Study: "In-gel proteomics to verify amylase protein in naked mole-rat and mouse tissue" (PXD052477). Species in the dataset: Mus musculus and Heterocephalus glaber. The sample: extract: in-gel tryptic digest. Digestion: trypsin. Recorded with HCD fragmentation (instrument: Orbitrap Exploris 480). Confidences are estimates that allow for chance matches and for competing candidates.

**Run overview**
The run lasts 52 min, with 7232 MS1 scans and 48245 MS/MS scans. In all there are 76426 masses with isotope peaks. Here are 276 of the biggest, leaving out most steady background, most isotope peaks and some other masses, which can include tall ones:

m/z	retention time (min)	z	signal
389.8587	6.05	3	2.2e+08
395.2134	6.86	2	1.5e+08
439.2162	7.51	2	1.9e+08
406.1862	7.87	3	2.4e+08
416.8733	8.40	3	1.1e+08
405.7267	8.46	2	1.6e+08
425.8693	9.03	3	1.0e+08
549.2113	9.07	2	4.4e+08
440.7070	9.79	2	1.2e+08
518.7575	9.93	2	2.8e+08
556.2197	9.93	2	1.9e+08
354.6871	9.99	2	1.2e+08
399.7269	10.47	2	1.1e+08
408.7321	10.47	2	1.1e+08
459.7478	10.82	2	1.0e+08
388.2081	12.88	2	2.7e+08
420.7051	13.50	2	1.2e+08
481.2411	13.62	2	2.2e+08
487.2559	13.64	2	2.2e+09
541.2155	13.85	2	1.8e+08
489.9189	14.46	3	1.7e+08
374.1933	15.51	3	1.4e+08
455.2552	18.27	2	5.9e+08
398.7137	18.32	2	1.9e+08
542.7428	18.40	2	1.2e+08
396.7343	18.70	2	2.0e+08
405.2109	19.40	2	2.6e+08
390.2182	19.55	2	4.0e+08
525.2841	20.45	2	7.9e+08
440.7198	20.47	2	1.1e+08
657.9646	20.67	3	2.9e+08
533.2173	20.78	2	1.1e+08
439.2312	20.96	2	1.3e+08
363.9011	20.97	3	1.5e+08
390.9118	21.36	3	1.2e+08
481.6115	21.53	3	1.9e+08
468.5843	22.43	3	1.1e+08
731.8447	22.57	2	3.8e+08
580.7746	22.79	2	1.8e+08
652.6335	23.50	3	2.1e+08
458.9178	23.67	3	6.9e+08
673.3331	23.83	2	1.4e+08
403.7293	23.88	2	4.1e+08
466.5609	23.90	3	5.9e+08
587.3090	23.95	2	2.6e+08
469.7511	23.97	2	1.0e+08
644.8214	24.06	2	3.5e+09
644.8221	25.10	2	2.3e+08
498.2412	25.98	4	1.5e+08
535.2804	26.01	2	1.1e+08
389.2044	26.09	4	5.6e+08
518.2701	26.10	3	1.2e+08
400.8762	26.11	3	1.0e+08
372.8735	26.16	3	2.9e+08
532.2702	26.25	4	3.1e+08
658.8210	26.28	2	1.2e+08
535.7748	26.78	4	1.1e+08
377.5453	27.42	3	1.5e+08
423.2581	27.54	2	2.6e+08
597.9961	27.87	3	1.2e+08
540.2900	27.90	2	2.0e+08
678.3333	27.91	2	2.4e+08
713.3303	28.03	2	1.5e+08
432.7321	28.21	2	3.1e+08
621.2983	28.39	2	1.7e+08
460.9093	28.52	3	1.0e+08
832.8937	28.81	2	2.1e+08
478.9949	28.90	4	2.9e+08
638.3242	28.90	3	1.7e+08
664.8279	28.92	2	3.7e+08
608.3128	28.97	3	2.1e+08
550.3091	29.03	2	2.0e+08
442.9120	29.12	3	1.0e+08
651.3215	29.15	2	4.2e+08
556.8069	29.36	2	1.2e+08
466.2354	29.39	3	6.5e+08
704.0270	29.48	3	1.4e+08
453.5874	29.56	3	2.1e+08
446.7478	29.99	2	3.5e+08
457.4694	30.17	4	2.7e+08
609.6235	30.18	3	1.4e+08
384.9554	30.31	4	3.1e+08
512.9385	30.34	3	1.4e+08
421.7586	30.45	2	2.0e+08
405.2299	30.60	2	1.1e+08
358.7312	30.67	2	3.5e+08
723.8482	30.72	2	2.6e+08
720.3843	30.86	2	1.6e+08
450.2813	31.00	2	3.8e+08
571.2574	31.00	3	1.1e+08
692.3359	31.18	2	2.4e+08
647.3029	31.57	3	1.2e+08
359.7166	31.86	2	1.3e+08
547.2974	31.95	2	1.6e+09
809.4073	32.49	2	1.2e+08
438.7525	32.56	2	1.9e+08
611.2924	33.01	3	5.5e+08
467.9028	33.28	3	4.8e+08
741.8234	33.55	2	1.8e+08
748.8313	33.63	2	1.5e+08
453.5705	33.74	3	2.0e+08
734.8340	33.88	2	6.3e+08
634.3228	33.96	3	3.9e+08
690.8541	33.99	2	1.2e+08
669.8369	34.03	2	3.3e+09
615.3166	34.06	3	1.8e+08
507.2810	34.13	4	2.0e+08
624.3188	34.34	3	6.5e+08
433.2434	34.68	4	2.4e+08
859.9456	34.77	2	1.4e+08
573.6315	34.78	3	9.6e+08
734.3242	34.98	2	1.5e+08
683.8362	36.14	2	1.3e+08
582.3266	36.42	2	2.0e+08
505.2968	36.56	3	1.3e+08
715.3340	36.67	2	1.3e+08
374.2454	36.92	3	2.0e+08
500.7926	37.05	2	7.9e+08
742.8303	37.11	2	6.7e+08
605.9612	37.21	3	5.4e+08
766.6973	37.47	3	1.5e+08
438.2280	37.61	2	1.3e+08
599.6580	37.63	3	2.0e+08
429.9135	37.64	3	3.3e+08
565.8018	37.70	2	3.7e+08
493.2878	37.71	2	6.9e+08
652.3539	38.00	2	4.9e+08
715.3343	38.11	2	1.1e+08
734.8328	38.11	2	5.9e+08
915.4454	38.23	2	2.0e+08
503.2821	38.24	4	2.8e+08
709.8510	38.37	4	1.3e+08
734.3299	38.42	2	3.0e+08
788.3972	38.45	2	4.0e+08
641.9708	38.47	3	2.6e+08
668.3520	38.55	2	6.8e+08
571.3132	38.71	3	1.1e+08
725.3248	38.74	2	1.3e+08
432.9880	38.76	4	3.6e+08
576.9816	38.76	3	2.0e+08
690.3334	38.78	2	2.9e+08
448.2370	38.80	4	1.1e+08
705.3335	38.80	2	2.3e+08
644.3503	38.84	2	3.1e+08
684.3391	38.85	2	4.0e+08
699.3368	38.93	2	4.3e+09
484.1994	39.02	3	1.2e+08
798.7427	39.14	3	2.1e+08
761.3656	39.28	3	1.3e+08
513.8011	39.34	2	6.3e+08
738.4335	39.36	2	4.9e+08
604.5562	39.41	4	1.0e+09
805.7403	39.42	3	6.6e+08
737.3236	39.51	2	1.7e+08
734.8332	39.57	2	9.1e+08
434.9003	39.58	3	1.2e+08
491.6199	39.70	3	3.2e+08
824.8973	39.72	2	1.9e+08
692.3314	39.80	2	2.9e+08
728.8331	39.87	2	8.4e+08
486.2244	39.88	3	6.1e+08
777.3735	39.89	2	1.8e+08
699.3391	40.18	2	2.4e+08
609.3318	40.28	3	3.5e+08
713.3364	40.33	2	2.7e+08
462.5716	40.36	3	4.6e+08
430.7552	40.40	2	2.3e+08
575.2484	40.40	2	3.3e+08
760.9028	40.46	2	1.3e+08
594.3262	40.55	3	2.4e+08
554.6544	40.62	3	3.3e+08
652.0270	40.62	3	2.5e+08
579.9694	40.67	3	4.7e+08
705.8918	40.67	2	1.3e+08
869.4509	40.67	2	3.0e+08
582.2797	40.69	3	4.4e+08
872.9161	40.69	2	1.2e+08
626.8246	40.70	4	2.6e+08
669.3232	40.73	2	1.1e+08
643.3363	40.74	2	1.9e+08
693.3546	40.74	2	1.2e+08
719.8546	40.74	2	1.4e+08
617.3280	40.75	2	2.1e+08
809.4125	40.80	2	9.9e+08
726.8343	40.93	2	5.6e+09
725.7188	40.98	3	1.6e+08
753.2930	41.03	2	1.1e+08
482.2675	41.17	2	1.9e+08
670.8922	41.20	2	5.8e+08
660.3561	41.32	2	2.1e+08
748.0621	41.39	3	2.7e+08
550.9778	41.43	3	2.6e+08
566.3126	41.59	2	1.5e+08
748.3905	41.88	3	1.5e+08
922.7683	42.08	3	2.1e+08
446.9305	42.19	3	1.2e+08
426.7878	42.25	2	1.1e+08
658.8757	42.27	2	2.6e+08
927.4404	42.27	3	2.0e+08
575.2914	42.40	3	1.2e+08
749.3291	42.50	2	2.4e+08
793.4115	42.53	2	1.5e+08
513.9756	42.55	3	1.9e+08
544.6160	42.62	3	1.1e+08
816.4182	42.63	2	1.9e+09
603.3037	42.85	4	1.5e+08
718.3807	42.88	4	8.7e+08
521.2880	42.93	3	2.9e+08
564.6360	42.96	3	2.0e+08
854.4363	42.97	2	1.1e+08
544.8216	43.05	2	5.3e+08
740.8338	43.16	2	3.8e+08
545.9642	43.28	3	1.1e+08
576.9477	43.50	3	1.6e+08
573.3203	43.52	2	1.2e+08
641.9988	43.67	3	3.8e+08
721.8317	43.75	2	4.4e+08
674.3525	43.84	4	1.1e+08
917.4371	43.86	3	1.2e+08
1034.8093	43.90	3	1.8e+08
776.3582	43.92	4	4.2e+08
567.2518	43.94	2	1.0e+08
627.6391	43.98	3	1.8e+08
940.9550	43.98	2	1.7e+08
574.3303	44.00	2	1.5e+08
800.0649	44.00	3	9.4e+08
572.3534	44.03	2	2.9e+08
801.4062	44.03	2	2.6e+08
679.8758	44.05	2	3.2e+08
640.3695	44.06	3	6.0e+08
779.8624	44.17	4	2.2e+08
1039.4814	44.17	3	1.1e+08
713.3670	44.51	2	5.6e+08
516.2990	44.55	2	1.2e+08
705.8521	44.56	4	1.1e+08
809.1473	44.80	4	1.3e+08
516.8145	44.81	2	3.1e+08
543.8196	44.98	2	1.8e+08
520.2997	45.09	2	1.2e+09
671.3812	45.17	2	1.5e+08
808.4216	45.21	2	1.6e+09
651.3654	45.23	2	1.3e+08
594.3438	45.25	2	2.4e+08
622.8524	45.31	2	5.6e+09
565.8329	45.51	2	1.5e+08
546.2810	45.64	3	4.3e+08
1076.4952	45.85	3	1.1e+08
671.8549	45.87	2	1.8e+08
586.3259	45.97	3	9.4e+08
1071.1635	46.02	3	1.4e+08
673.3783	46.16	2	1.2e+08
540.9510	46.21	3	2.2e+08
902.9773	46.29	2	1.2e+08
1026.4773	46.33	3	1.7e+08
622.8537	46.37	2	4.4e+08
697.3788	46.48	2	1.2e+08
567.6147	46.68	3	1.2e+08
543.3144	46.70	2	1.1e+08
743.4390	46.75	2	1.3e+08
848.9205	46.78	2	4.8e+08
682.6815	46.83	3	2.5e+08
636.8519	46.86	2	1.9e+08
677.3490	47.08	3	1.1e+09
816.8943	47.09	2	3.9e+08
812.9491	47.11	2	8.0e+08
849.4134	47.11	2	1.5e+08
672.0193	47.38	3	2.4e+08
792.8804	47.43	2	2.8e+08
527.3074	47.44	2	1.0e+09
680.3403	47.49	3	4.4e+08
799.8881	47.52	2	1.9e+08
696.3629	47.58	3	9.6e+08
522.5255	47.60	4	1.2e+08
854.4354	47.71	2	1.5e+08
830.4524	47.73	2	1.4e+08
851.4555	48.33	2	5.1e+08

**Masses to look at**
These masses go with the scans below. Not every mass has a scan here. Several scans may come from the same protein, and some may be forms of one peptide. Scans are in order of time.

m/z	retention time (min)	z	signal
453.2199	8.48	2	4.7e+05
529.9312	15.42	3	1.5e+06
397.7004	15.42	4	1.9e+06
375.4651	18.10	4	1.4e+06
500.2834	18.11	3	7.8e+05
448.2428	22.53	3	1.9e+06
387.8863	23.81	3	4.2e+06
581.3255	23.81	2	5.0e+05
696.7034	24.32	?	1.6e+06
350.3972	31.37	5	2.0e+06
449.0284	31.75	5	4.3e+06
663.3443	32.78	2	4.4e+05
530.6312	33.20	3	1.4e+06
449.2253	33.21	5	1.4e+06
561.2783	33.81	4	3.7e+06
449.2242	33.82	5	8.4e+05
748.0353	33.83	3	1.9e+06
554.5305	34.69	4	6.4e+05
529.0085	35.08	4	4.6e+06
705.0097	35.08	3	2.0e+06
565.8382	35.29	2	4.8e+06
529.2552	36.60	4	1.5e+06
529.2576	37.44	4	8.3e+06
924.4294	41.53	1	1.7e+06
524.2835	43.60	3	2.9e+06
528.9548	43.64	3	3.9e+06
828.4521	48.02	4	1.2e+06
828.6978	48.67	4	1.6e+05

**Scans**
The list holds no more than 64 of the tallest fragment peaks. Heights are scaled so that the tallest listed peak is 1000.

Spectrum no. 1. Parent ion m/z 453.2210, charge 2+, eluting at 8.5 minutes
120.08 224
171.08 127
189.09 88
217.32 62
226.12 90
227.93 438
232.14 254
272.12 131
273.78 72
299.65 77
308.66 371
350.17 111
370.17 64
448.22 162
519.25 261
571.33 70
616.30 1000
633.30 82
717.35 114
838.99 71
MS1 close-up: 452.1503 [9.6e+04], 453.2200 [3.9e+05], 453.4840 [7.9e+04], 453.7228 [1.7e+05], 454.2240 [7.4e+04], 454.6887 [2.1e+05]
Peak labels:
171.08 b2-H2O
189.09 b2
232.14 y2
272.12 b3-H2O
299.65 y6-H2O(2+)
308.66 y6(2+)
350.17 y7-H2O(2+)
448.22 y4
519.25 y5
616.30 y6
717.35 y7
Sequence: STTPATDGR (confidence 0.99)
Source protein: CaM kinase-like vesicle-associated protein (GW7_19932, G5BZX7, Heterocephalus glaber)

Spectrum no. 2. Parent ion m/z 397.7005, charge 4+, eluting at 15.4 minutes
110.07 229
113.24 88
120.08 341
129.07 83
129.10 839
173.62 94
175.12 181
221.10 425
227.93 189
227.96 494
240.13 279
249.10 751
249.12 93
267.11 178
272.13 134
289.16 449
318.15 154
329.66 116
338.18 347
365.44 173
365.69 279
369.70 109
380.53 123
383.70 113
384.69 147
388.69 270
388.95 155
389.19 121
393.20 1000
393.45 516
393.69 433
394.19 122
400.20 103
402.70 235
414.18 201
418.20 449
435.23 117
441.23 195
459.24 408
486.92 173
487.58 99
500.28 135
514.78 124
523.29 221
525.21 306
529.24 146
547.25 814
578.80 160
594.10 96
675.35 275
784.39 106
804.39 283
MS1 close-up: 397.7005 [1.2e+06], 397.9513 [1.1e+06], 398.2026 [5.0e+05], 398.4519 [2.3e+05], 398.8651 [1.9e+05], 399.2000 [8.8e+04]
Peak labels:
110.07 imm(H)
120.08 imm(F)
175.12 y1
249.10 b2-H2O
267.11 b2
272.13 y2-NH3
289.16 y2
329.66 y5-NH3(2+)
338.18 y5(2+)
365.44 y11(4+)
365.69 y11(4+) isotope
383.70 b6-H2O(2+)
393.20 precursor-H2O(4+)
393.45 precursor-H2O(4+) isotope
393.69 y6-H2O(2+)
400.20 y3-H2O
402.70 y6(2+)
414.18 b3
418.20 y3
441.23 y10(3+)
459.24 y7(2+)
486.92 y11(3+)
500.28 int(EKLE)
514.78 y8-NH3(2+)
523.29 y8(2+)
525.21 b4-H2O
529.24 y4-H2O
547.25 y4
578.80 y9-H2O(2+)
675.35 y5
804.39 y6
Sequence: EHFEKLEKEENR (confidence 0.99)
Source protein: cAMP-dependent protein kinase type I-beta regulatory subunit (Prkar1b, P12849, Mus musculus)

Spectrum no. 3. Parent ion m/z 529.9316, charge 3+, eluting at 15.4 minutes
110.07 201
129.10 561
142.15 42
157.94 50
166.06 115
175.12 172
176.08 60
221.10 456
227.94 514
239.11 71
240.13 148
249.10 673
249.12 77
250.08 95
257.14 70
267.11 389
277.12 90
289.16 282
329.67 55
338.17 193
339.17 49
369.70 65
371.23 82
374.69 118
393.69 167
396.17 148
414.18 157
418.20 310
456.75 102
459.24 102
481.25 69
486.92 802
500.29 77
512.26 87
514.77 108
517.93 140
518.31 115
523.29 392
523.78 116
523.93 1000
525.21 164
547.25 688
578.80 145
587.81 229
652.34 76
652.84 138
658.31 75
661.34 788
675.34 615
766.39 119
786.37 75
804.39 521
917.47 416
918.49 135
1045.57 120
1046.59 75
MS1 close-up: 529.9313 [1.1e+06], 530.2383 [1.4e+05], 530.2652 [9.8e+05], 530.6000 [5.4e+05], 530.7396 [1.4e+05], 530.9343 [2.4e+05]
Same neutral mass as scan 2, at another charge and at about the same time. The peaks in common include that scan's y3, y4, y5, y5(2+), y6, y7(2+), y8(2+) and y11(3+).
Peak labels:
110.07 imm(H)
175.12 y1
239.11 a2
249.10 b2-H2O
267.11 b2
289.16 y2
329.67 y5-NH3(2+)
338.17 y5(2+)
371.23 int(EKL)
393.69 y6-H2O(2+)
396.17 b3-H2O
414.18 b3
418.20 y3
459.24 y7(2+)
486.92 y11(3+)
512.26 b8-H2O(2+)
514.77 y8-NH3(2+)
523.29 y8(2+)
523.93 precursor-H2O(3+)
525.21 b4-H2O
547.25 y4
578.80 y9-H2O(2+)
587.81 y9(2+)
652.34 y10-H2O(2+)
652.84 y10-NH3(2+)
658.31 y5-NH3
661.34 y10(2+)
675.34 y5
766.39 b6-H2O
786.37 y6-H2O
804.39 y6
917.47 y7
1045.57 y8
Sequence: EHFEKLEKEENR (confidence 0.99)
Source protein: cAMP-dependent protein kinase type I-beta regulatory subunit (Prkar1b, P12849, Mus musculus)

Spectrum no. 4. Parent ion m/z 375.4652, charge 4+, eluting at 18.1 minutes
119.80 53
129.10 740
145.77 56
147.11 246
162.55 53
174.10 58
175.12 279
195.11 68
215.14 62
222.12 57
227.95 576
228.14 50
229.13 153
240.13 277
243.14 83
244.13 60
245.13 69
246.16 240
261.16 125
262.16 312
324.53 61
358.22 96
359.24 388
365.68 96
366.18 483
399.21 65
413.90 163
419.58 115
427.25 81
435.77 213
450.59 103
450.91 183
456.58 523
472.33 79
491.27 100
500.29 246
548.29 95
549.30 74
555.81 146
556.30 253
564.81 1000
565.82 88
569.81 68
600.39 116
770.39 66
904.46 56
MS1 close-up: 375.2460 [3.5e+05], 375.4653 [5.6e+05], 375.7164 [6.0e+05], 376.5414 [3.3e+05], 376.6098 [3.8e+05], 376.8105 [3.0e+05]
Peak labels:
175.12 y1
215.14 a2
243.14 b2
246.16 y2
359.24 y3
419.58 y10(3+)
427.25 y7-NH3(2+)
435.77 y7(2+)
472.33 y4
500.29 y8(2+)
555.81 y9-H2O(2+)
556.30 y9-NH3(2+)
564.81 y9(2+)
600.39 y5
Sequence: LEKEENRQILAR (confidence 0.99)
Source protein: cAMP-dependent protein kinase type I-beta regulatory subunit (Prkar1b, P12849, Mus musculus)

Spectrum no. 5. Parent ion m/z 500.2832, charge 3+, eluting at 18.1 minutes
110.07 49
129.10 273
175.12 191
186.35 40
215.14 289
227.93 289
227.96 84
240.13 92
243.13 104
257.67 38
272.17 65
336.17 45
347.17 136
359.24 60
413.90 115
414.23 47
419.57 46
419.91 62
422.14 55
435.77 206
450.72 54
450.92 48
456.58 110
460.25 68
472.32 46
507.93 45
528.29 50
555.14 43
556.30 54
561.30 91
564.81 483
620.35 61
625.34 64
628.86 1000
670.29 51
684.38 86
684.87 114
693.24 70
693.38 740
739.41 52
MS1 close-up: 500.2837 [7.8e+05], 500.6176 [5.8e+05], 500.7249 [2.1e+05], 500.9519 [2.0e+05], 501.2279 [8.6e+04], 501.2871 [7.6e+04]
The same neutral mass as scan 4, in a different charge state and at about the same time. Recurring here: that scan's b2, y1, y3, y7(2+) and y9(2+).
Peak labels:
175.12 y1
215.14 a2
243.13 b2
359.24 y3
435.77 y7(2+)
556.30 y9-NH3(2+)
564.81 y9(2+)
620.35 y10-NH3(2+)
628.86 y10(2+)
684.38 y11-H2O(2+)
684.87 y11-NH3(2+)
693.38 y11(2+)
Sequence: LEKEENRQILAR (confidence 0.99)
Source protein: cAMP-dependent protein kinase type I-beta regulatory subunit (Prkar1b, P12849, Mus musculus)

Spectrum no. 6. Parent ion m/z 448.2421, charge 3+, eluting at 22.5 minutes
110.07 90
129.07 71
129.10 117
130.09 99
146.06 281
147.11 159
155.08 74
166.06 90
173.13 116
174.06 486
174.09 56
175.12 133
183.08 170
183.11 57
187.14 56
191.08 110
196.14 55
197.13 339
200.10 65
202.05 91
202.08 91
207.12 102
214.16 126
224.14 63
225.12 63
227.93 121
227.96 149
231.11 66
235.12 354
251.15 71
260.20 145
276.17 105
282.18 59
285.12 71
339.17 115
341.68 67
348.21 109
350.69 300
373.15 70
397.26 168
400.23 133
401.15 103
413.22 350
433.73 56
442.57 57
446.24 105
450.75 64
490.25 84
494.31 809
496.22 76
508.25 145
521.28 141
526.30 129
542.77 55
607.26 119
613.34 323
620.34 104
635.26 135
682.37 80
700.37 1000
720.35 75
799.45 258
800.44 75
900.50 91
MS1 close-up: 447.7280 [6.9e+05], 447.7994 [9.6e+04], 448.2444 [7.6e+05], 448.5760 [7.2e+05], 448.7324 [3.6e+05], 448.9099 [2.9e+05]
Peak labels:
110.07 imm(H)
175.12 y1
207.12 y3(2+)
214.16 a2
224.14 b2-H2O
225.12 b2-NH3
276.17 y2
339.17 b3-NH3
341.68 y6-H2O(2+)
350.69 y6(2+)
400.23 y7(2+)
413.22 y3
442.57 precursor-NH3(3+)
450.75 y8(2+)
542.77 y10-NH3(2+)
613.34 y5
682.37 y6-H2O
700.37 y6
799.45 y7
900.50 y8
Sequence: QLNSTVSSLHTR (confidence 0.99)
Source protein: RUN and FYVE domain-containing protein 2 isoform X1 (Rufy2, A0AAX6T3M7, Heterocephalus glaber)

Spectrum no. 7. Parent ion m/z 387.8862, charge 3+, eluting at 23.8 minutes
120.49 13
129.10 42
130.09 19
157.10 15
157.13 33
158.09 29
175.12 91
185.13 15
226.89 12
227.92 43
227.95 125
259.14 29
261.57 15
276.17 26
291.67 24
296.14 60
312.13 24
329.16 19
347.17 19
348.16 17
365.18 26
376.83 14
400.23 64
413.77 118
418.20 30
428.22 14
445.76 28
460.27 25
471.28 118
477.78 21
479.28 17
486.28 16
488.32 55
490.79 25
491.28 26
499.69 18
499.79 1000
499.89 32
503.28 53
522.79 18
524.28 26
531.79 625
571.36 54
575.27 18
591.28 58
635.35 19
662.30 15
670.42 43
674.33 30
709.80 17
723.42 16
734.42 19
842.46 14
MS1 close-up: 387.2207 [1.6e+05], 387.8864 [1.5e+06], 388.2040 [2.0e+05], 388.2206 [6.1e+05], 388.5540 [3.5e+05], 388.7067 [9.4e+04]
Peak labels:
129.10 a2
157.10 b2
158.09 y1-NH3
175.12 y1
259.14 y2-NH3
276.17 y2
329.16 b6-NH3(2+)
400.23 a4
413.77 y7-CH4SO(2+)
428.22 b4
445.76 y7(2+)
471.28 y8-CH4SO(2+)
488.32 y4
499.79 y9-CH4SO(2+)
503.28 y8(2+)
522.79 y9-H2O(2+)
531.79 y9(2+)
571.36 y5-CH4SO
635.35 y5
670.42 y6-CH4SO
674.33 b6
734.42 y6
Sequence: VGDRVM[Oxidation]VLTR (confidence 0.99)
Source protein: Synaptic vesicle membrane protein VAT-1 homolog (Vat1, A0AAX6RFJ1, Heterocephalus glaber)

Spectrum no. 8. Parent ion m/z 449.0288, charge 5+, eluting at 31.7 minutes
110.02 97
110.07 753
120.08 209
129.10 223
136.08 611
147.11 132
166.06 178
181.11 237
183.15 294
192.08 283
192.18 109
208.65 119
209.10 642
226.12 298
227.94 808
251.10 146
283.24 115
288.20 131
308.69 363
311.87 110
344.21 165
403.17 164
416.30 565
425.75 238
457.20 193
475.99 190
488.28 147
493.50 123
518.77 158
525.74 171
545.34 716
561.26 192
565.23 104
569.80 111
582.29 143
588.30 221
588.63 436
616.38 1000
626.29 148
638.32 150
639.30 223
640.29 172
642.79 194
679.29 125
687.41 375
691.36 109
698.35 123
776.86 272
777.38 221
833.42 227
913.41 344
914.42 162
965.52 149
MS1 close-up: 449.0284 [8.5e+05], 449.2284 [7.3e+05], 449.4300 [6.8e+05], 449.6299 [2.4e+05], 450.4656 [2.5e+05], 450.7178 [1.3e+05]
Peak labels:
110.07 imm(H)
129.10 y1-H2O
136.08 imm(Y)
147.11 y1
181.11 int(AH-CO)
208.65 y3(2+)
209.10 int(AH)
308.69 y5(2+)
344.21 y6(2+)
416.30 y3
425.75 y7(2+)
518.77 y9(2+)
545.34 y4
588.30 y15(3+)
588.63 y15(3+) isotope
616.38 y5
626.29 int(PIDYH)
687.41 y6
776.86 y13(2+)
833.42 y14(2+)
913.41 b17(2+)
965.52 y8
Sequence: NGVAHPIDYHTADYAAEIRK (confidence 0.99)
Source protein: Synaptic vesicle membrane protein VAT-1 homolog (Vat1, A0AAX6RFJ1, Heterocephalus glaber)

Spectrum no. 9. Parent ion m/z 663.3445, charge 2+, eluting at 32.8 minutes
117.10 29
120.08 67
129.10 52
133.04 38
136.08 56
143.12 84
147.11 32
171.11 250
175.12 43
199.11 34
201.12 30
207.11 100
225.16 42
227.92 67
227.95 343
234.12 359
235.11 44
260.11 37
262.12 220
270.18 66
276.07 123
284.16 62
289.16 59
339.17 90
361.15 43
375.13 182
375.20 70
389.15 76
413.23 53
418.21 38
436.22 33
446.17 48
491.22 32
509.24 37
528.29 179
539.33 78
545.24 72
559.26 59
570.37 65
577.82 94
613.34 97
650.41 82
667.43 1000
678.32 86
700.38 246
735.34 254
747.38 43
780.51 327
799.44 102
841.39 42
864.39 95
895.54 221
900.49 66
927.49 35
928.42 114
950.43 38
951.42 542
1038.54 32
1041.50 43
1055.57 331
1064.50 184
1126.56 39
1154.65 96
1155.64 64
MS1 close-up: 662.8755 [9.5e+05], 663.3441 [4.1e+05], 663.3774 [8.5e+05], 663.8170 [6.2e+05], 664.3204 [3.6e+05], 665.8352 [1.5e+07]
Compared with scan 6, the neutral mass is about 17.03 Da lighter. Shared peaks include scan 6's y1, y3, y5, y6, y7 and y8.
Peak labels:
175.12 y1
207.11 b2-H2O
339.17 b3
413.23 y3
509.24 b5-H2O
613.34 y5
700.38 y6
799.44 y7
900.49 y8
Sequence: [Gln->pyro-Glu]-QLNSTVSSLHTR (confidence 0.90)
Source protein: RUN and FYVE domain-containing protein 2 isoform X1 (Rufy2, A0AAX6T3M7, Heterocephalus glaber)
Probably mixed in: VAVC[Carbamidomethyl]DIPPRGLK/2 at m/z 662.87, with y1 147.11, b2 171.11, b3 270.18, b5 545.24, y5 570.37, y6 667.43, y7 780.51, y8 895.54, y9 1055.57

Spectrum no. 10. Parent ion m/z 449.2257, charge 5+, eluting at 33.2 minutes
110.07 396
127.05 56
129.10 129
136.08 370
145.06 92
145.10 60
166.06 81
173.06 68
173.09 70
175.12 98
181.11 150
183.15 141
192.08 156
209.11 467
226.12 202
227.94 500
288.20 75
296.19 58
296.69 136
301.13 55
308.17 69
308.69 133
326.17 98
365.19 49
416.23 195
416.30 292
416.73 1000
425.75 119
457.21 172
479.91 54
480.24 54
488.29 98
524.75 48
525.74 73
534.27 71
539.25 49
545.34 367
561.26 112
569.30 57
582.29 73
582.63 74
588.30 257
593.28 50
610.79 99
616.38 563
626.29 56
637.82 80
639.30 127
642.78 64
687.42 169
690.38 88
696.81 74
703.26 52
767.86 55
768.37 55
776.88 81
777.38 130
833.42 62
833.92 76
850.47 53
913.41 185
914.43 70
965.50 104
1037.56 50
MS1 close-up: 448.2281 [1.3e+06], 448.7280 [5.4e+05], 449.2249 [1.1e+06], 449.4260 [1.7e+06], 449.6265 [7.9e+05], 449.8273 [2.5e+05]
Relative to scan 8, the neutral mass is about 0.98 Da heavier. Recurring here: that scan's y4, y5, y5(2+), y6, y7(2+), y13(2+), y14(2+) and y15(3+).
Peak labels:
110.07 imm(H)
129.10 y1-H2O
136.08 imm(Y)
145.06 a2
145.10 int(TA-CO)
173.06 b2
173.09 int(TA)
181.11 int(AH-CO)
209.11 int(AH)
301.13 int(YH)
308.17 int(VAH)
308.69 y5(2+)
326.17 int(PID)
365.19 int(GVAH)
416.30 y3
425.75 y7(2+)
479.91 y12(3+)
480.24 y12(3+) isotope
545.34 y4
569.30 y10(2+)
588.30 y15(3+)
616.38 y5
637.82 y11(2+)
639.30 b12(2+)
687.42 y6
696.81 b13(2+)
767.86 y13-H2O(2+)
768.37 y13-NH3(2+)
776.88 y13(2+)
777.38 y13(2+) isotope
833.42 y14(2+)
833.92 y14(2+) isotope
850.47 y7
965.50 y8
Sequence: N[Deamidated]GVAHPIDYHTADYAAEIRK (confidence 0.98)
Source protein: Synaptic vesicle membrane protein VAT-1 homolog (Vat1, A0AAX6RFJ1, Heterocephalus glaber)

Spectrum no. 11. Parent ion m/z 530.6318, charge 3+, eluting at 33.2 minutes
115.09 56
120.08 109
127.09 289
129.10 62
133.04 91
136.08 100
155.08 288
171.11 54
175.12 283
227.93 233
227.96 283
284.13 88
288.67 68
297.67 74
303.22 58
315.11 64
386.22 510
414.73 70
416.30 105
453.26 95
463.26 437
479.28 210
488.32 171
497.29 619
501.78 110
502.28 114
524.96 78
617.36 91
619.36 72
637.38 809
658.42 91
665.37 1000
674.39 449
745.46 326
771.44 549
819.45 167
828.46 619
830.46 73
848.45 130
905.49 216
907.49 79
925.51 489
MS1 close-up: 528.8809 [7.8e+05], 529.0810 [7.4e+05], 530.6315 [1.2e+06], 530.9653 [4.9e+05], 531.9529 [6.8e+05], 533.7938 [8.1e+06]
Peak labels:
127.09 int(PG-CO)
155.08 int(PG)
175.12 y1
284.13 int(PGQ[Deamidated])
288.67 b6-H2O(2+)
297.67 b6(2+)
386.22 y7(2+)
414.73 y8(2+)
463.26 y9(2+)
479.28 b5-H2O
488.32 y4
497.29 b5
524.96 precursor-NH3(3+)
617.36 y5
637.38 a7
665.37 b7
674.39 y6
771.44 y7
819.45 b9
828.46 y8
925.51 y9
Sequence: RPAATPAPGPGQ[Deamidated]LSLR (confidence 0.98)
Source protein: Synaptic vesicle membrane protein VAT-1 homolog (Vat1, A0AAX6RFJ1, Heterocephalus glaber)

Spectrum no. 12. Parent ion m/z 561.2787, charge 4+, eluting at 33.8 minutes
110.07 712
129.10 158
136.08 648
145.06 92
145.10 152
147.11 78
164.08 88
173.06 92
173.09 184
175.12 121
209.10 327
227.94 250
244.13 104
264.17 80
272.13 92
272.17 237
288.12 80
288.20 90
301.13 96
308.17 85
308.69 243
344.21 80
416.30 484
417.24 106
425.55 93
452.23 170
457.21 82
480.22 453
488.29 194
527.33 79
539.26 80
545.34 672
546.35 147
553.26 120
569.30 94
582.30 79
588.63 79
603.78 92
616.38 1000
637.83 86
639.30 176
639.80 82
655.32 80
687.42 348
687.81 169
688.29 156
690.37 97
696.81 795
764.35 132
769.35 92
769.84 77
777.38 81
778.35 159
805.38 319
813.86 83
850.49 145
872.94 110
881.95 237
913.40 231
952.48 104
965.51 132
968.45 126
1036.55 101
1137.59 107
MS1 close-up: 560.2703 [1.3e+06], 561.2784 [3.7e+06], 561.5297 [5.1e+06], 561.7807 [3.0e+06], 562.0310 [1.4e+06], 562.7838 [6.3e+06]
The same neutral mass as scan 10, in a different charge state. Shared peaks include that scan's y4, y5, y5(2+), y6, y7, y8, y10(2+) and y11(2+).
Peak labels:
110.07 imm(H)
129.10 y1-H2O
136.08 imm(Y)
145.06 a2
145.10 int(TA-CO)
147.11 y1
173.06 b2
173.09 int(TA)
209.10 int(AH)
244.13 a3
264.17 y4-H2O(2+)
272.13 b3
288.12 int(TAD)
301.13 int(YH)
308.17 int(VAH)
308.69 y5(2+)
344.21 y6(2+)
416.30 y3
425.55 y11(3+)
452.23 a5
480.22 b5
527.33 y4-H2O
545.34 y4
553.26 b10(2+)
569.30 y10(2+)
603.78 b11(2+)
616.38 y5
637.83 y11(2+)
639.30 b12(2+)
687.42 y6
687.81 b13-H2O(2+)
696.81 b13(2+)
769.35 b14-H2O(2+)
769.84 b14-NH3(2+)
778.35 b14(2+)
805.38 b8
813.86 b15(2+)
850.49 y7
872.94 y15-H2O(2+)
881.95 y15(2+)
965.51 y8
968.45 b9
1036.55 y9
1137.59 y10
Sequence: N[Deamidated]GVAHPIDYHTADYAAEIRK (confidence 0.98)
Source protein: Synaptic vesicle membrane protein VAT-1 homolog (Vat1, A0AAX6RFJ1, Heterocephalus glaber)

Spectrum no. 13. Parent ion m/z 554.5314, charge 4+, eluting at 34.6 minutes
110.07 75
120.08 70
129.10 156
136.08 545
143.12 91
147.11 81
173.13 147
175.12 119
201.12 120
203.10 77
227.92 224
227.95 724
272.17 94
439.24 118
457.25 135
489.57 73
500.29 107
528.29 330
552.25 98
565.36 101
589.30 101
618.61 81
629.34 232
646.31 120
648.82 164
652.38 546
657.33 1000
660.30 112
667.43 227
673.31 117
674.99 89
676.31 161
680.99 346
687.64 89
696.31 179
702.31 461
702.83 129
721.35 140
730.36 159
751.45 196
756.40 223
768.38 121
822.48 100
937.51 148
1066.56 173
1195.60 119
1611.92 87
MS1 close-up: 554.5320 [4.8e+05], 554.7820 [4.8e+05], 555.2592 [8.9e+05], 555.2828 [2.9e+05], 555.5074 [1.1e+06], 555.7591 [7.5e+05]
Peak labels:
129.10 y1-H2O
136.08 imm(Y)
147.11 y1
439.24 b5-H2O
457.25 b5
500.29 a6
528.29 b6
565.36 y4
589.30 y10-H2O(2+)
629.34 a7
648.82 y11(2+)
652.38 y5
657.33 b7
721.35 y12-H2O(2+)
730.36 y12(2+)
751.45 y6
756.40 b8
822.48 y7
937.51 y8
1066.56 y9
1195.60 y10
Sequence: RGGVSAEVYTEEDAVSYVRK (confidence 0.99)
Source protein: cAMP-dependent protein kinase type I-beta regulatory subunit (Prkar1b, P12849, Mus musculus)

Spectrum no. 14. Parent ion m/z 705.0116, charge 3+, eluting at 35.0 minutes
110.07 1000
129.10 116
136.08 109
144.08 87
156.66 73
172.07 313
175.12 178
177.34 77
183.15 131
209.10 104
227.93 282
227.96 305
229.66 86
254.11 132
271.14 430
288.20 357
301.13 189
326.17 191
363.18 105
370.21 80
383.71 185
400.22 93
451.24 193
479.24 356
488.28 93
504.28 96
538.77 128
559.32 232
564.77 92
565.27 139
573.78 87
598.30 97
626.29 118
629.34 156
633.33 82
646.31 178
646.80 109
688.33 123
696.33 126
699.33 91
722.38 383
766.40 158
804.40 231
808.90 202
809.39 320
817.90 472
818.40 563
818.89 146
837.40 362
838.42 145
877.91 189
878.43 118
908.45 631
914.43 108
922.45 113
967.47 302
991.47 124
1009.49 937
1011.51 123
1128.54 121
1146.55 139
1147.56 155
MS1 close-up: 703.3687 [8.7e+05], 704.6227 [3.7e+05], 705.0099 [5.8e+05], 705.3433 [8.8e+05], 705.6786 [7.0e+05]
Relative to scan 8, the neutral mass is about 128.09 Da lighter. Shifted by that mass: scan 8's y3 to 288.20 (y2 here), y5 to 488.28 (y4 here), y6 to 559.32 (y5 here).
Peak labels:
110.07 imm(H)
136.08 imm(Y)
144.08 a2
172.07 b2
175.12 y1
209.10 int(AH)
254.11 b3-NH3
271.14 b3
288.20 y2
301.13 int(YH)
326.17 int(PID)
400.22 y3-NH3
451.24 a5
479.24 b5
488.28 y4
559.32 y5
564.77 y10-H2O(2+)
565.27 y10-NH3(2+)
573.78 y10(2+)
626.29 int(PIDYH)
646.31 y11-H2O(2+)
646.80 y11-NH3(2+)
696.33 b13(2+)
699.33 precursor-NH3(3+)
722.38 y6
804.40 b8
808.90 y14-H2O(2+)
809.39 y14-NH3(2+)
817.90 y14(2+)
818.40 y14(2+) isotope
837.40 y7
877.91 y15-NH3(2+)
908.45 y8
967.47 b9
991.47 y9-H2O
1009.49 y9
1128.54 y10-H2O
1146.55 y10
1147.56 y10 isotope
Sequence: NGVAHPIDYHTADYAAEIR (confidence 0.99)
Source protein: Synaptic vesicle membrane protein VAT-1 homolog (Vat1, A0AAX6RFJ1, Heterocephalus glaber)

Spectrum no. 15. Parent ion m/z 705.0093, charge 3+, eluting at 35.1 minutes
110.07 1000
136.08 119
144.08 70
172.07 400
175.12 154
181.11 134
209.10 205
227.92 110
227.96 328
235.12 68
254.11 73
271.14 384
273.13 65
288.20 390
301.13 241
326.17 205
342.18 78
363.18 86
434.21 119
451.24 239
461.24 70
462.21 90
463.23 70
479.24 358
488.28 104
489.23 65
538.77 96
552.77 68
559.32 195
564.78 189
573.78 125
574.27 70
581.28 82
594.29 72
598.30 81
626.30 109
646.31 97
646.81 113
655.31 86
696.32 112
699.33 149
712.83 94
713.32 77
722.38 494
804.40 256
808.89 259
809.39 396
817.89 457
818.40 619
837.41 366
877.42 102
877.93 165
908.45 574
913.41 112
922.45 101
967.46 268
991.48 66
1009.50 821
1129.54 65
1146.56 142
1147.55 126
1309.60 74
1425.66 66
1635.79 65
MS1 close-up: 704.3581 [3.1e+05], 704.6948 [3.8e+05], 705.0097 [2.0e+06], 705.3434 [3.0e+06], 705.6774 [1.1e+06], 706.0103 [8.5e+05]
The same precursor as scan 14 and at about the same time. The peaks in common include scan 14's y5, y6, y7, y8, y9, y10, y10(2+) and y14(2+).
Peak labels:
110.07 imm(H)
136.08 imm(Y)
144.08 a2
172.07 b2
175.12 y1
181.11 int(AH-CO)
209.10 int(AH)
235.12 int(HP)
254.11 b3-NH3
271.14 b3
273.13 int(YH-CO)
288.20 y2
301.13 int(YH)
326.17 int(PID)
342.18 b4
451.24 a5
462.21 b5-NH3
479.24 b5
488.28 y4
489.23 int(PIDY)
552.77 b10(2+)
559.32 y5
564.78 y10-H2O(2+)
573.78 y10(2+)
594.29 b11-H2O(2+)
626.30 int(PIDYH)
646.31 y11-H2O(2+)
646.81 y11-NH3(2+)
655.31 y11(2+)
696.32 b13(2+)
699.33 precursor-NH3(3+)
712.83 y12(2+)
722.38 y6
804.40 b8
808.89 y14-H2O(2+)
809.39 y14-H2O(2+) isotope
817.89 y14(2+)
818.40 y14(2+) isotope
837.41 y7
877.42 y15-H2O(2+)
877.93 y15-H2O(2+) isotope
908.45 y8
913.41 b17(2+)
967.46 b9
991.48 y9-H2O
1009.50 y9
1146.56 y10
Sequence: NGVAHPIDYHTADYAAEIR (confidence 0.99)
Source protein: Synaptic vesicle membrane protein VAT-1 homolog (Vat1, A0AAX6RFJ1, Heterocephalus glaber)

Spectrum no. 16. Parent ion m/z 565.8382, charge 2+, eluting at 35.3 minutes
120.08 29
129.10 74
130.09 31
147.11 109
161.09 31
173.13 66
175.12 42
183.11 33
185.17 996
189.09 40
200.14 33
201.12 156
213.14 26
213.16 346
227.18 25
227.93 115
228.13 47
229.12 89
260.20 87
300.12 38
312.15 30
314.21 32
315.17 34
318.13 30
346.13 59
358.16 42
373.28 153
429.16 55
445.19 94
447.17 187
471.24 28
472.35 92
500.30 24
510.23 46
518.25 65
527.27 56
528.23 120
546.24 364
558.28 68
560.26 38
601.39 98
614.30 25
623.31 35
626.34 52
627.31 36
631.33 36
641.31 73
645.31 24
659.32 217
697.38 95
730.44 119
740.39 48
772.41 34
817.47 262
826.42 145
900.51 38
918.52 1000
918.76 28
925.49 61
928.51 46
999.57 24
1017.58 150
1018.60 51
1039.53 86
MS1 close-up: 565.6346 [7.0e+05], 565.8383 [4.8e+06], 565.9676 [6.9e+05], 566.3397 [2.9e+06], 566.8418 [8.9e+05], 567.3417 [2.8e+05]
Peak labels:
129.10 y1-H2O
130.09 y1-NH3
147.11 y1
161.09 int(TS-CO)
173.13 int(VT-CO)
183.11 int(VT-H2O)
185.17 a2
189.09 int(TS)
201.12 int(VT)
213.16 b2
227.18 int(II)
229.12 int(EV)
260.20 y2
300.12 int(TSE-H2O)
314.21 b3
318.13 int(TSE)
346.13 int(SEE)
358.16 int(EEV)
373.28 y3
445.19 int(SEEV)
447.17 int(TSEE)
471.24 int(EEVI)
472.35 y4
601.39 y5
631.33 a6
641.31 b6-H2O
659.32 b6
730.44 y6
740.39 b7-H2O
817.47 y7
900.51 y8-H2O
918.52 y8
999.57 y9-H2O
1017.58 y9
Sequence: IVTSEEVIIK (confidence 0.99)
Source protein: Neuroplastin (Nptn, A0AAX6PNY7, Heterocephalus glaber)

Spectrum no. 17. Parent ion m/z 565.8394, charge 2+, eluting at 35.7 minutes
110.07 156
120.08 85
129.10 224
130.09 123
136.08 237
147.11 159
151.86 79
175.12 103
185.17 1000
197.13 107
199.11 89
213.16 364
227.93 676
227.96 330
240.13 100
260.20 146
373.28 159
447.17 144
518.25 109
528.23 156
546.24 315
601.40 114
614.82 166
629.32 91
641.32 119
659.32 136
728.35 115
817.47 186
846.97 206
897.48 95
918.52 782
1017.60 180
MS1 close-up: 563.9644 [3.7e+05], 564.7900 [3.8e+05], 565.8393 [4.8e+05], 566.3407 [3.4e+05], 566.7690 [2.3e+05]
Same precursor as scan 16 and at about the same time. Shared peaks include that scan's b2, b6, y1, y2, y3, y5, y7 and y8.
Peak labels:
129.10 y1-H2O
130.09 y1-NH3
147.11 y1
185.17 a2
213.16 b2
260.20 y2
373.28 y3
447.17 int(TSEE)
601.40 y5
641.32 b6-H2O
659.32 b6
817.47 y7
918.52 y8
Sequence: IVTSEEVIIK (confidence 0.99)
Source protein: Neuroplastin (Nptn, A0AAX6PNY7, Heterocephalus glaber)

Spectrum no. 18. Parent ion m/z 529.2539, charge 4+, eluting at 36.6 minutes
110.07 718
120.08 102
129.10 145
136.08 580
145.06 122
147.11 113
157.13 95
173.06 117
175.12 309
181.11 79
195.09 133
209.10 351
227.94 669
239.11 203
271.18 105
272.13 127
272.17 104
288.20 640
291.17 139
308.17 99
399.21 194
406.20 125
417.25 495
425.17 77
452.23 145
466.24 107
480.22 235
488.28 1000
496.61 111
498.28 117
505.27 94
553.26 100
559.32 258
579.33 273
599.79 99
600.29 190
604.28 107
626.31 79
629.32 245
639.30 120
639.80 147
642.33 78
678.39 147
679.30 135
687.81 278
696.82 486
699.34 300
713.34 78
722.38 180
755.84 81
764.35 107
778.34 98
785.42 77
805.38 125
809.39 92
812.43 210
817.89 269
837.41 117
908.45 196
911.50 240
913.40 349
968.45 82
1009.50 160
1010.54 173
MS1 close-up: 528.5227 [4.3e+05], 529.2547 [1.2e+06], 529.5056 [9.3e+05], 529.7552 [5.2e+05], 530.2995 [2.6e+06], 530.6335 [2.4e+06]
Relative to scan 14, the neutral mass is about 0.97 Da heavier. The peaks in common include scan 14's y2, y4, y5, y6, y7, y8, y9 and y14(2+). Moved by the same mass, divided by the ion's charge: scan 14's b5 to 480.22, b8 to 805.38, b9 to 968.45, b13(2+) to 696.82.
Peak labels:
110.07 imm(H)
136.08 imm(Y)
145.06 a2
173.06 b2
175.12 y1
181.11 int(AH-CO)
209.10 int(AH)
239.11 int(HT)
271.18 y2-NH3
272.13 b3
288.20 y2
308.17 int(VAH)
417.25 y3
425.17 int(HTAD)
452.23 a5
480.22 b5
488.28 y4
553.26 b10(2+)
559.32 y5
639.30 b12(2+)
639.80 b12(2+) isotope
687.81 b13-H2O(2+)
696.82 b13(2+)
722.38 y6
778.34 b14(2+)
805.38 b8
809.39 y14-NH3(2+)
817.89 y14(2+)
837.41 y7
908.45 y8
968.45 b9
1009.50 y9
Sequence: N[Deamidated]GVAHPIDYHTADYAAEIR (confidence 0.98)
Source protein: Synaptic vesicle membrane protein VAT-1 homolog (Vat1, A0AAX6RFJ1, Heterocephalus glaber)

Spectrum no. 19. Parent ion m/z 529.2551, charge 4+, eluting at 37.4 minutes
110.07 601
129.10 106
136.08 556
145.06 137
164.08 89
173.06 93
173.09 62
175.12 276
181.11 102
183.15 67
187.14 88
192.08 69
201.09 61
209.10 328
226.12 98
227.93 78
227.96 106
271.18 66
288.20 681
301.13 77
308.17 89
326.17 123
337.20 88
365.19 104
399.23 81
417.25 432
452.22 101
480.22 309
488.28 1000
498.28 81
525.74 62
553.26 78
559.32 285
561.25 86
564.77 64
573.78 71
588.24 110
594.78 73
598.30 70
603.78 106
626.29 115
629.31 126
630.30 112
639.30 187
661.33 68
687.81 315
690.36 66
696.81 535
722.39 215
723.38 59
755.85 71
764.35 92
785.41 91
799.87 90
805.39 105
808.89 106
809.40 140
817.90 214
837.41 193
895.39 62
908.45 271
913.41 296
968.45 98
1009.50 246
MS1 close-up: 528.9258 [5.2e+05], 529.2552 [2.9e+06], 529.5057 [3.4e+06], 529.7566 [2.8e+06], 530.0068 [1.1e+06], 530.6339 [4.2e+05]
Same precursor as scan 18. Shared peaks include scan 18's y3, y4, y5, y6, y7, y8, y9 and y14(2+).
Peak labels:
110.07 imm(H)
136.08 imm(Y)
145.06 a2
173.06 b2
173.09 int(TA)
175.12 y1
181.11 int(AH-CO)
201.09 int(AE)
209.10 int(AH)
271.18 y2-NH3
288.20 y2
301.13 int(YH)
308.17 int(VAH)
326.17 int(PID)
365.19 int(GVAH)
417.25 y3
480.22 b5
488.28 y4
553.26 b10(2+)
559.32 y5
564.77 y10-H2O(2+)
573.78 y10(2+)
594.78 b11-H2O(2+)
603.78 b11(2+)
626.29 int(PIDYH)
630.30 b12-H2O(2+)
639.30 b12(2+)
687.81 b13-H2O(2+)
690.36 b7
696.81 b13(2+)
722.39 y6
805.39 b8
808.89 y14-H2O(2+)
809.40 y14-H2O(2+) isotope
817.90 y14(2+)
837.41 y7
908.45 y8
968.45 b9
1009.50 y9
Sequence: N[Deamidated]GVAHPIDYHTADYAAEIR (confidence 0.98)
Source protein: Synaptic vesicle membrane protein VAT-1 homolog (Vat1, A0AAX6RFJ1, Heterocephalus glaber)

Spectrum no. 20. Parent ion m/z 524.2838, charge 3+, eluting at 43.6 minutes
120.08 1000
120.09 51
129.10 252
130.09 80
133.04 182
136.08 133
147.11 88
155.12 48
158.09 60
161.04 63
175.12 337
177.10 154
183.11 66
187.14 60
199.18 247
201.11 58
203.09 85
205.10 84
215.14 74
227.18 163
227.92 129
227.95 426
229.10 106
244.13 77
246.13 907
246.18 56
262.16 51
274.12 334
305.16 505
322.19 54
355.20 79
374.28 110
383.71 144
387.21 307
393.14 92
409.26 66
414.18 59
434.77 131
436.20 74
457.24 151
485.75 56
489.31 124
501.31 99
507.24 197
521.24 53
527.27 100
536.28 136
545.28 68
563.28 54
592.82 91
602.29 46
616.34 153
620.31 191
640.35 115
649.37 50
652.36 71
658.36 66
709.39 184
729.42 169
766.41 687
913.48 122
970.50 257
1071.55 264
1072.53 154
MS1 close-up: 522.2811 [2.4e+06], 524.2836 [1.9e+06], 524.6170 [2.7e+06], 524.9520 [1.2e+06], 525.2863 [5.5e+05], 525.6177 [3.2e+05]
Peak labels:
120.08 imm(F)
129.10 y1-H2O
130.09 y1-NH3
133.04 a1
136.08 imm(Y)
147.11 y1
177.10 int(GF-CO)
187.14 int(LT-CO)
199.18 int(LL-CO)
205.10 int(GF)
215.14 int(LT)
227.18 int(LL)
244.13 int(DK)
246.13 a2
246.18 y2
274.12 b2
355.20 y6(2+)
374.28 y3
383.71 y7(2+)
387.21 b3
393.14 int(GGYD)
457.24 y8(2+)
485.75 y9(2+)
489.31 y4
527.27 y10-H2O(2+)
536.28 y10(2+)
592.82 y11(2+)
640.35 b6-H2O
649.37 y12(2+)
652.36 y5
658.36 b6
709.39 y6
766.41 y7
913.48 y8
970.50 y9
1071.55 y10
Sequence: C[Carbamidomethyl]LLLTGFGGYDKVK (confidence 0.99)
Source protein: Synaptic vesicle membrane protein VAT-1 homolog (Vat1, A0AAX6RFJ1, Heterocephalus glaber)

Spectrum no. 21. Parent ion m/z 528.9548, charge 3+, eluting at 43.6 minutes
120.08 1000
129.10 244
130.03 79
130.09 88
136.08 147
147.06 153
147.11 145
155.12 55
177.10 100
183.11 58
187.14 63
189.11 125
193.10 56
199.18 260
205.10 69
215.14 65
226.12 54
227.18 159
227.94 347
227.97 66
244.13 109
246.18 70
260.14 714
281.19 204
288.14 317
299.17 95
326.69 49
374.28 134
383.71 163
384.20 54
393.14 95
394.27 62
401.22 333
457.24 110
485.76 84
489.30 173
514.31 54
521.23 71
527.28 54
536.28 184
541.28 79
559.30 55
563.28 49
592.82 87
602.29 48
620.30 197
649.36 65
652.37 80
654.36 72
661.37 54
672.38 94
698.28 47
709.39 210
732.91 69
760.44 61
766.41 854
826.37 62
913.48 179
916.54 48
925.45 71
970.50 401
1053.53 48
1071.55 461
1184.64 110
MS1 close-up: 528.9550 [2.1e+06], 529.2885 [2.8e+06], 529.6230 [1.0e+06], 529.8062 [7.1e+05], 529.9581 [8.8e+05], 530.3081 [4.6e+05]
Relative to scan 20, this peptide measures about 14.01 Da heavier. The peaks in common include that scan's y8, y8(2+), y9, y9(2+), y10, y10(2+), y11(2+) and y12(2+). Moved by the same mass: that scan's b2 to 288.14, b3 to 401.22, b6 to 672.38.
Peak labels:
120.08 imm(F)
129.10 y1-H2O
130.09 y1-NH3
136.08 imm(Y)
147.06 a1
147.11 y1
177.10 int(GF-CO)
187.14 int(LT-CO)
199.18 int(LL-CO)
205.10 int(GF)
215.14 int(LT)
227.18 int(LL)
244.13 int(DK)
246.18 y2
260.14 a2
288.14 b2
326.69 y5(2+)
374.28 y3
383.71 y7(2+)
393.14 int(GGYD)
401.22 b3
457.24 y8(2+)
485.76 y9(2+)
489.30 y4
514.31 b4
527.28 y10-H2O(2+)
536.28 y10(2+)
592.82 y11(2+)
649.36 y12(2+)
652.37 y5
654.36 b6-H2O
672.38 b6
709.39 y6
766.41 y7
913.48 y8
970.50 y9
1053.53 y10-H2O
1071.55 y10
1184.64 y11
Sequence: C[Propionamide]LLLTGFGGYDKVK (confidence 0.75)
Source protein: Synaptic vesicle membrane protein VAT-1 homolog (Vat1, A0AAX6RFJ1, Heterocephalus glaber), if the peptide is right

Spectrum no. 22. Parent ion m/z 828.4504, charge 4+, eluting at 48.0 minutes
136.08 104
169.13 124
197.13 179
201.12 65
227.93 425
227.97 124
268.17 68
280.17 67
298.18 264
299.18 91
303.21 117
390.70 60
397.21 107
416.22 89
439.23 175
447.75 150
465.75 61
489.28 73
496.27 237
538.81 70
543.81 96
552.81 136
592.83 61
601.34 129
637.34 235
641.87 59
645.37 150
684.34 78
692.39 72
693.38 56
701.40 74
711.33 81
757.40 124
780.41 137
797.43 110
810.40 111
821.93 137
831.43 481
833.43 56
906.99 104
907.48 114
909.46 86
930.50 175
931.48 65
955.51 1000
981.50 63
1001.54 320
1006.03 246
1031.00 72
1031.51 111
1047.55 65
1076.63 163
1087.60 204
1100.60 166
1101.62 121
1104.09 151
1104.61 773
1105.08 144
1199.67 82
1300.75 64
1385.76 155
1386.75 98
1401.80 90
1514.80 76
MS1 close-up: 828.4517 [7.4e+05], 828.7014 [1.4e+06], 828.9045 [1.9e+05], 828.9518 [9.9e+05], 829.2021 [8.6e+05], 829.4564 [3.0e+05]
Peak labels:
169.13 int(PV-CO)
197.13 int(PV)
201.12 int(VT)
268.17 int(PGI)
280.17 int(PVT-H2O)
298.18 int(PVT)
299.18 b3
303.21 y2
390.70 b7-NH3(2+)
397.21 int(PGIE)
416.22 y8(2+)
439.23 b8-NH3(2+)
447.75 b8(2+)
465.75 y9(2+)
489.28 y4
496.27 b9(2+)
543.81 b10-H2O(2+)
552.81 b10(2+)
592.83 b11-NH3(2+)
601.34 b11(2+)
637.34 y20(3+)
641.87 b12-H2O(2+)
645.37 y6
684.34 b6
692.39 b13-H2O(2+)
693.38 y14(2+)
701.40 b13(2+)
757.40 y16(2+)
780.41 b7-NH3
797.43 b7
821.93 y17(2+)
831.43 y8
906.99 y19(2+)
930.50 y9
955.51 y20(2+)
1001.54 y10
1006.03 y21(2+)
1047.55 b21-H2O(2+)
1076.63 a10
1087.60 b10-NH3
1100.60 y11
1104.09 y23(2+)
1104.61 b10
1199.67 y12
1300.75 b12
1385.76 y14
1401.80 b13
Sequence: QGLNDRLPPLPVTPGIEGAGEVVAVGEGVADRK (confidence 0.99)
Source protein: Synaptic vesicle membrane protein VAT-1 homolog (Vat1, A0AAX6RFJ1, Heterocephalus glaber)

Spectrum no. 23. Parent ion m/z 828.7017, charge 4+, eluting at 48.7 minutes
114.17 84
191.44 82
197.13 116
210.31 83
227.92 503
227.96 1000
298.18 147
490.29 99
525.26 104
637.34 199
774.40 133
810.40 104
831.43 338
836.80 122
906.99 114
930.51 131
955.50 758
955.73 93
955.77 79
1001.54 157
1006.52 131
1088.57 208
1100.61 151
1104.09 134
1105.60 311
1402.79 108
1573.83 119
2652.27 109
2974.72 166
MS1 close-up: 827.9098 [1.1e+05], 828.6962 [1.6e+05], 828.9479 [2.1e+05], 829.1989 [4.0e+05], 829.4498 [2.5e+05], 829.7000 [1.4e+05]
Against scan 22, this peptide measures about 1.01 Da heavier. The peaks in common include scan 22's y8, y9, y10, y11, y19(2+), y20(2+), y20(3+) and y23(2+). Shifted by that mass: scan 22's b10 to 1105.60, b13 to 1402.79.
Peak labels:
197.13 int(PV)
298.18 int(PVT)
637.34 y20(3+)
774.40 y7
831.43 y8
906.99 y19(2+)
930.51 y9
955.50 y20(2+)
1001.54 y10
1088.57 b10-NH3
1100.61 y11
1104.09 y23(2+)
1105.60 b10
1402.79 b13
Sequence: QGLN[Deamidated]DRLPPLPVTPGIEGAGEVVAVGEGVADRK (confidence 0.75); Q[Deamidated]GLNDRLPPLPVTPGIEGAGEVVAVGEGVADRK (confidence 0.05); QGLNDRLPPLPVTPGIEGAGEVVAVGEGVADRK picked at isotope +1 (confidence 0.05)
The 1 Da shift has two readings: isotope or deamidation.
Source protein: Synaptic vesicle membrane protein VAT-1 homolog (Vat1, A0AAX6RFJ1, Heterocephalus glaber)

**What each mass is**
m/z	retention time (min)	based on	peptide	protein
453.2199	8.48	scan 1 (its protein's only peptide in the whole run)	STTPATDGR	CaM kinase-like vesicle-associated protein (G5BZX7) (rests on one peptide)
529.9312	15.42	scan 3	EHFEKLEKEENR	Prkar1b
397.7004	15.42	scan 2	EHFEKLEKEENR	Prkar1b
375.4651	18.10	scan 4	LEKEENRQILAR	Prkar1b
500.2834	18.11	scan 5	LEKEENRQILAR	Prkar1b
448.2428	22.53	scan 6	QLNSTVSSLHTR	Rufy2
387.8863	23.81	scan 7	VGDRVM[Oxidation]VLTR	Vat1
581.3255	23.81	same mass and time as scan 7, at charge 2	VGDRVM[Oxidation]VLTR	Vat1
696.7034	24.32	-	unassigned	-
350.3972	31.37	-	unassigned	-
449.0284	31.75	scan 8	NGVAHPIDYHTADYAAEIRK	Vat1
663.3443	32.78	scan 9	[Gln->pyro-Glu]-QLNSTVSSLHTR	Rufy2
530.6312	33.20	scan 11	RPAATPAPGPGQ[Deamidated]LSLR	Vat1
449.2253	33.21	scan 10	N[Deamidated]GVAHPIDYHTADYAAEIRK	Vat1
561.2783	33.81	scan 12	N[Deamidated]GVAHPIDYHTADYAAEIRK	Vat1
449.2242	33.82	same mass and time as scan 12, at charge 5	N[Deamidated]GVAHPIDYHTADYAAEIRK	Vat1
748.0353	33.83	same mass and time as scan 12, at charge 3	N[Deamidated]GVAHPIDYHTADYAAEIRK	Vat1
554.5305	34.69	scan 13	RGGVSAEVYTEEDAVSYVRK	Prkar1b
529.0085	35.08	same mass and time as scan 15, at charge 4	NGVAHPIDYHTADYAAEIR	Vat1
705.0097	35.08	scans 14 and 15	NGVAHPIDYHTADYAAEIR	Vat1
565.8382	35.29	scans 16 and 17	IVTSEEVIIK	Nptn
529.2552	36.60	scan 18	N[Deamidated]GVAHPIDYHTADYAAEIR	Vat1
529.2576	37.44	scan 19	N[Deamidated]GVAHPIDYHTADYAAEIR	Vat1
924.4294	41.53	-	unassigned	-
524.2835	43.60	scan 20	C[Carbamidomethyl]LLLTGFGGYDKVK	Vat1
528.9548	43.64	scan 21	C[Propionamide]LLLTGFGGYDKVK (uncertain)	Vat1, if the peptide is right
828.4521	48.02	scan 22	QGLNDRLPPLPVTPGIEGAGEVVAVGEGVADRK	Vat1
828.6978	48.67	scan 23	QGLN[Deamidated]DRLPPLPVTPGIEGAGEVVAVGEGVADRK (uncertain)	Vat1

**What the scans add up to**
- Scans 2, 3, 4, 5 and 13: 3 peptides of cAMP-dependent protein kinase type I-beta regulatory subunit (Prkar1b, P12849, Mus musculus). These scans cover residues 52-68 and 97-116 of its 381 residues.
- Scans 7, 8, 10, 11, 12, 14, 15, 18, 19, 20, 22 and 23: 6 peptides of Synaptic vesicle membrane protein VAT-1 homolog (Vat1, A0AAX6RFJ1, Heterocephalus glaber). These scans cover residues 46-59, 63-78, 93-135 and 228-247 of its 388 residues. Scan 21 may belong here too.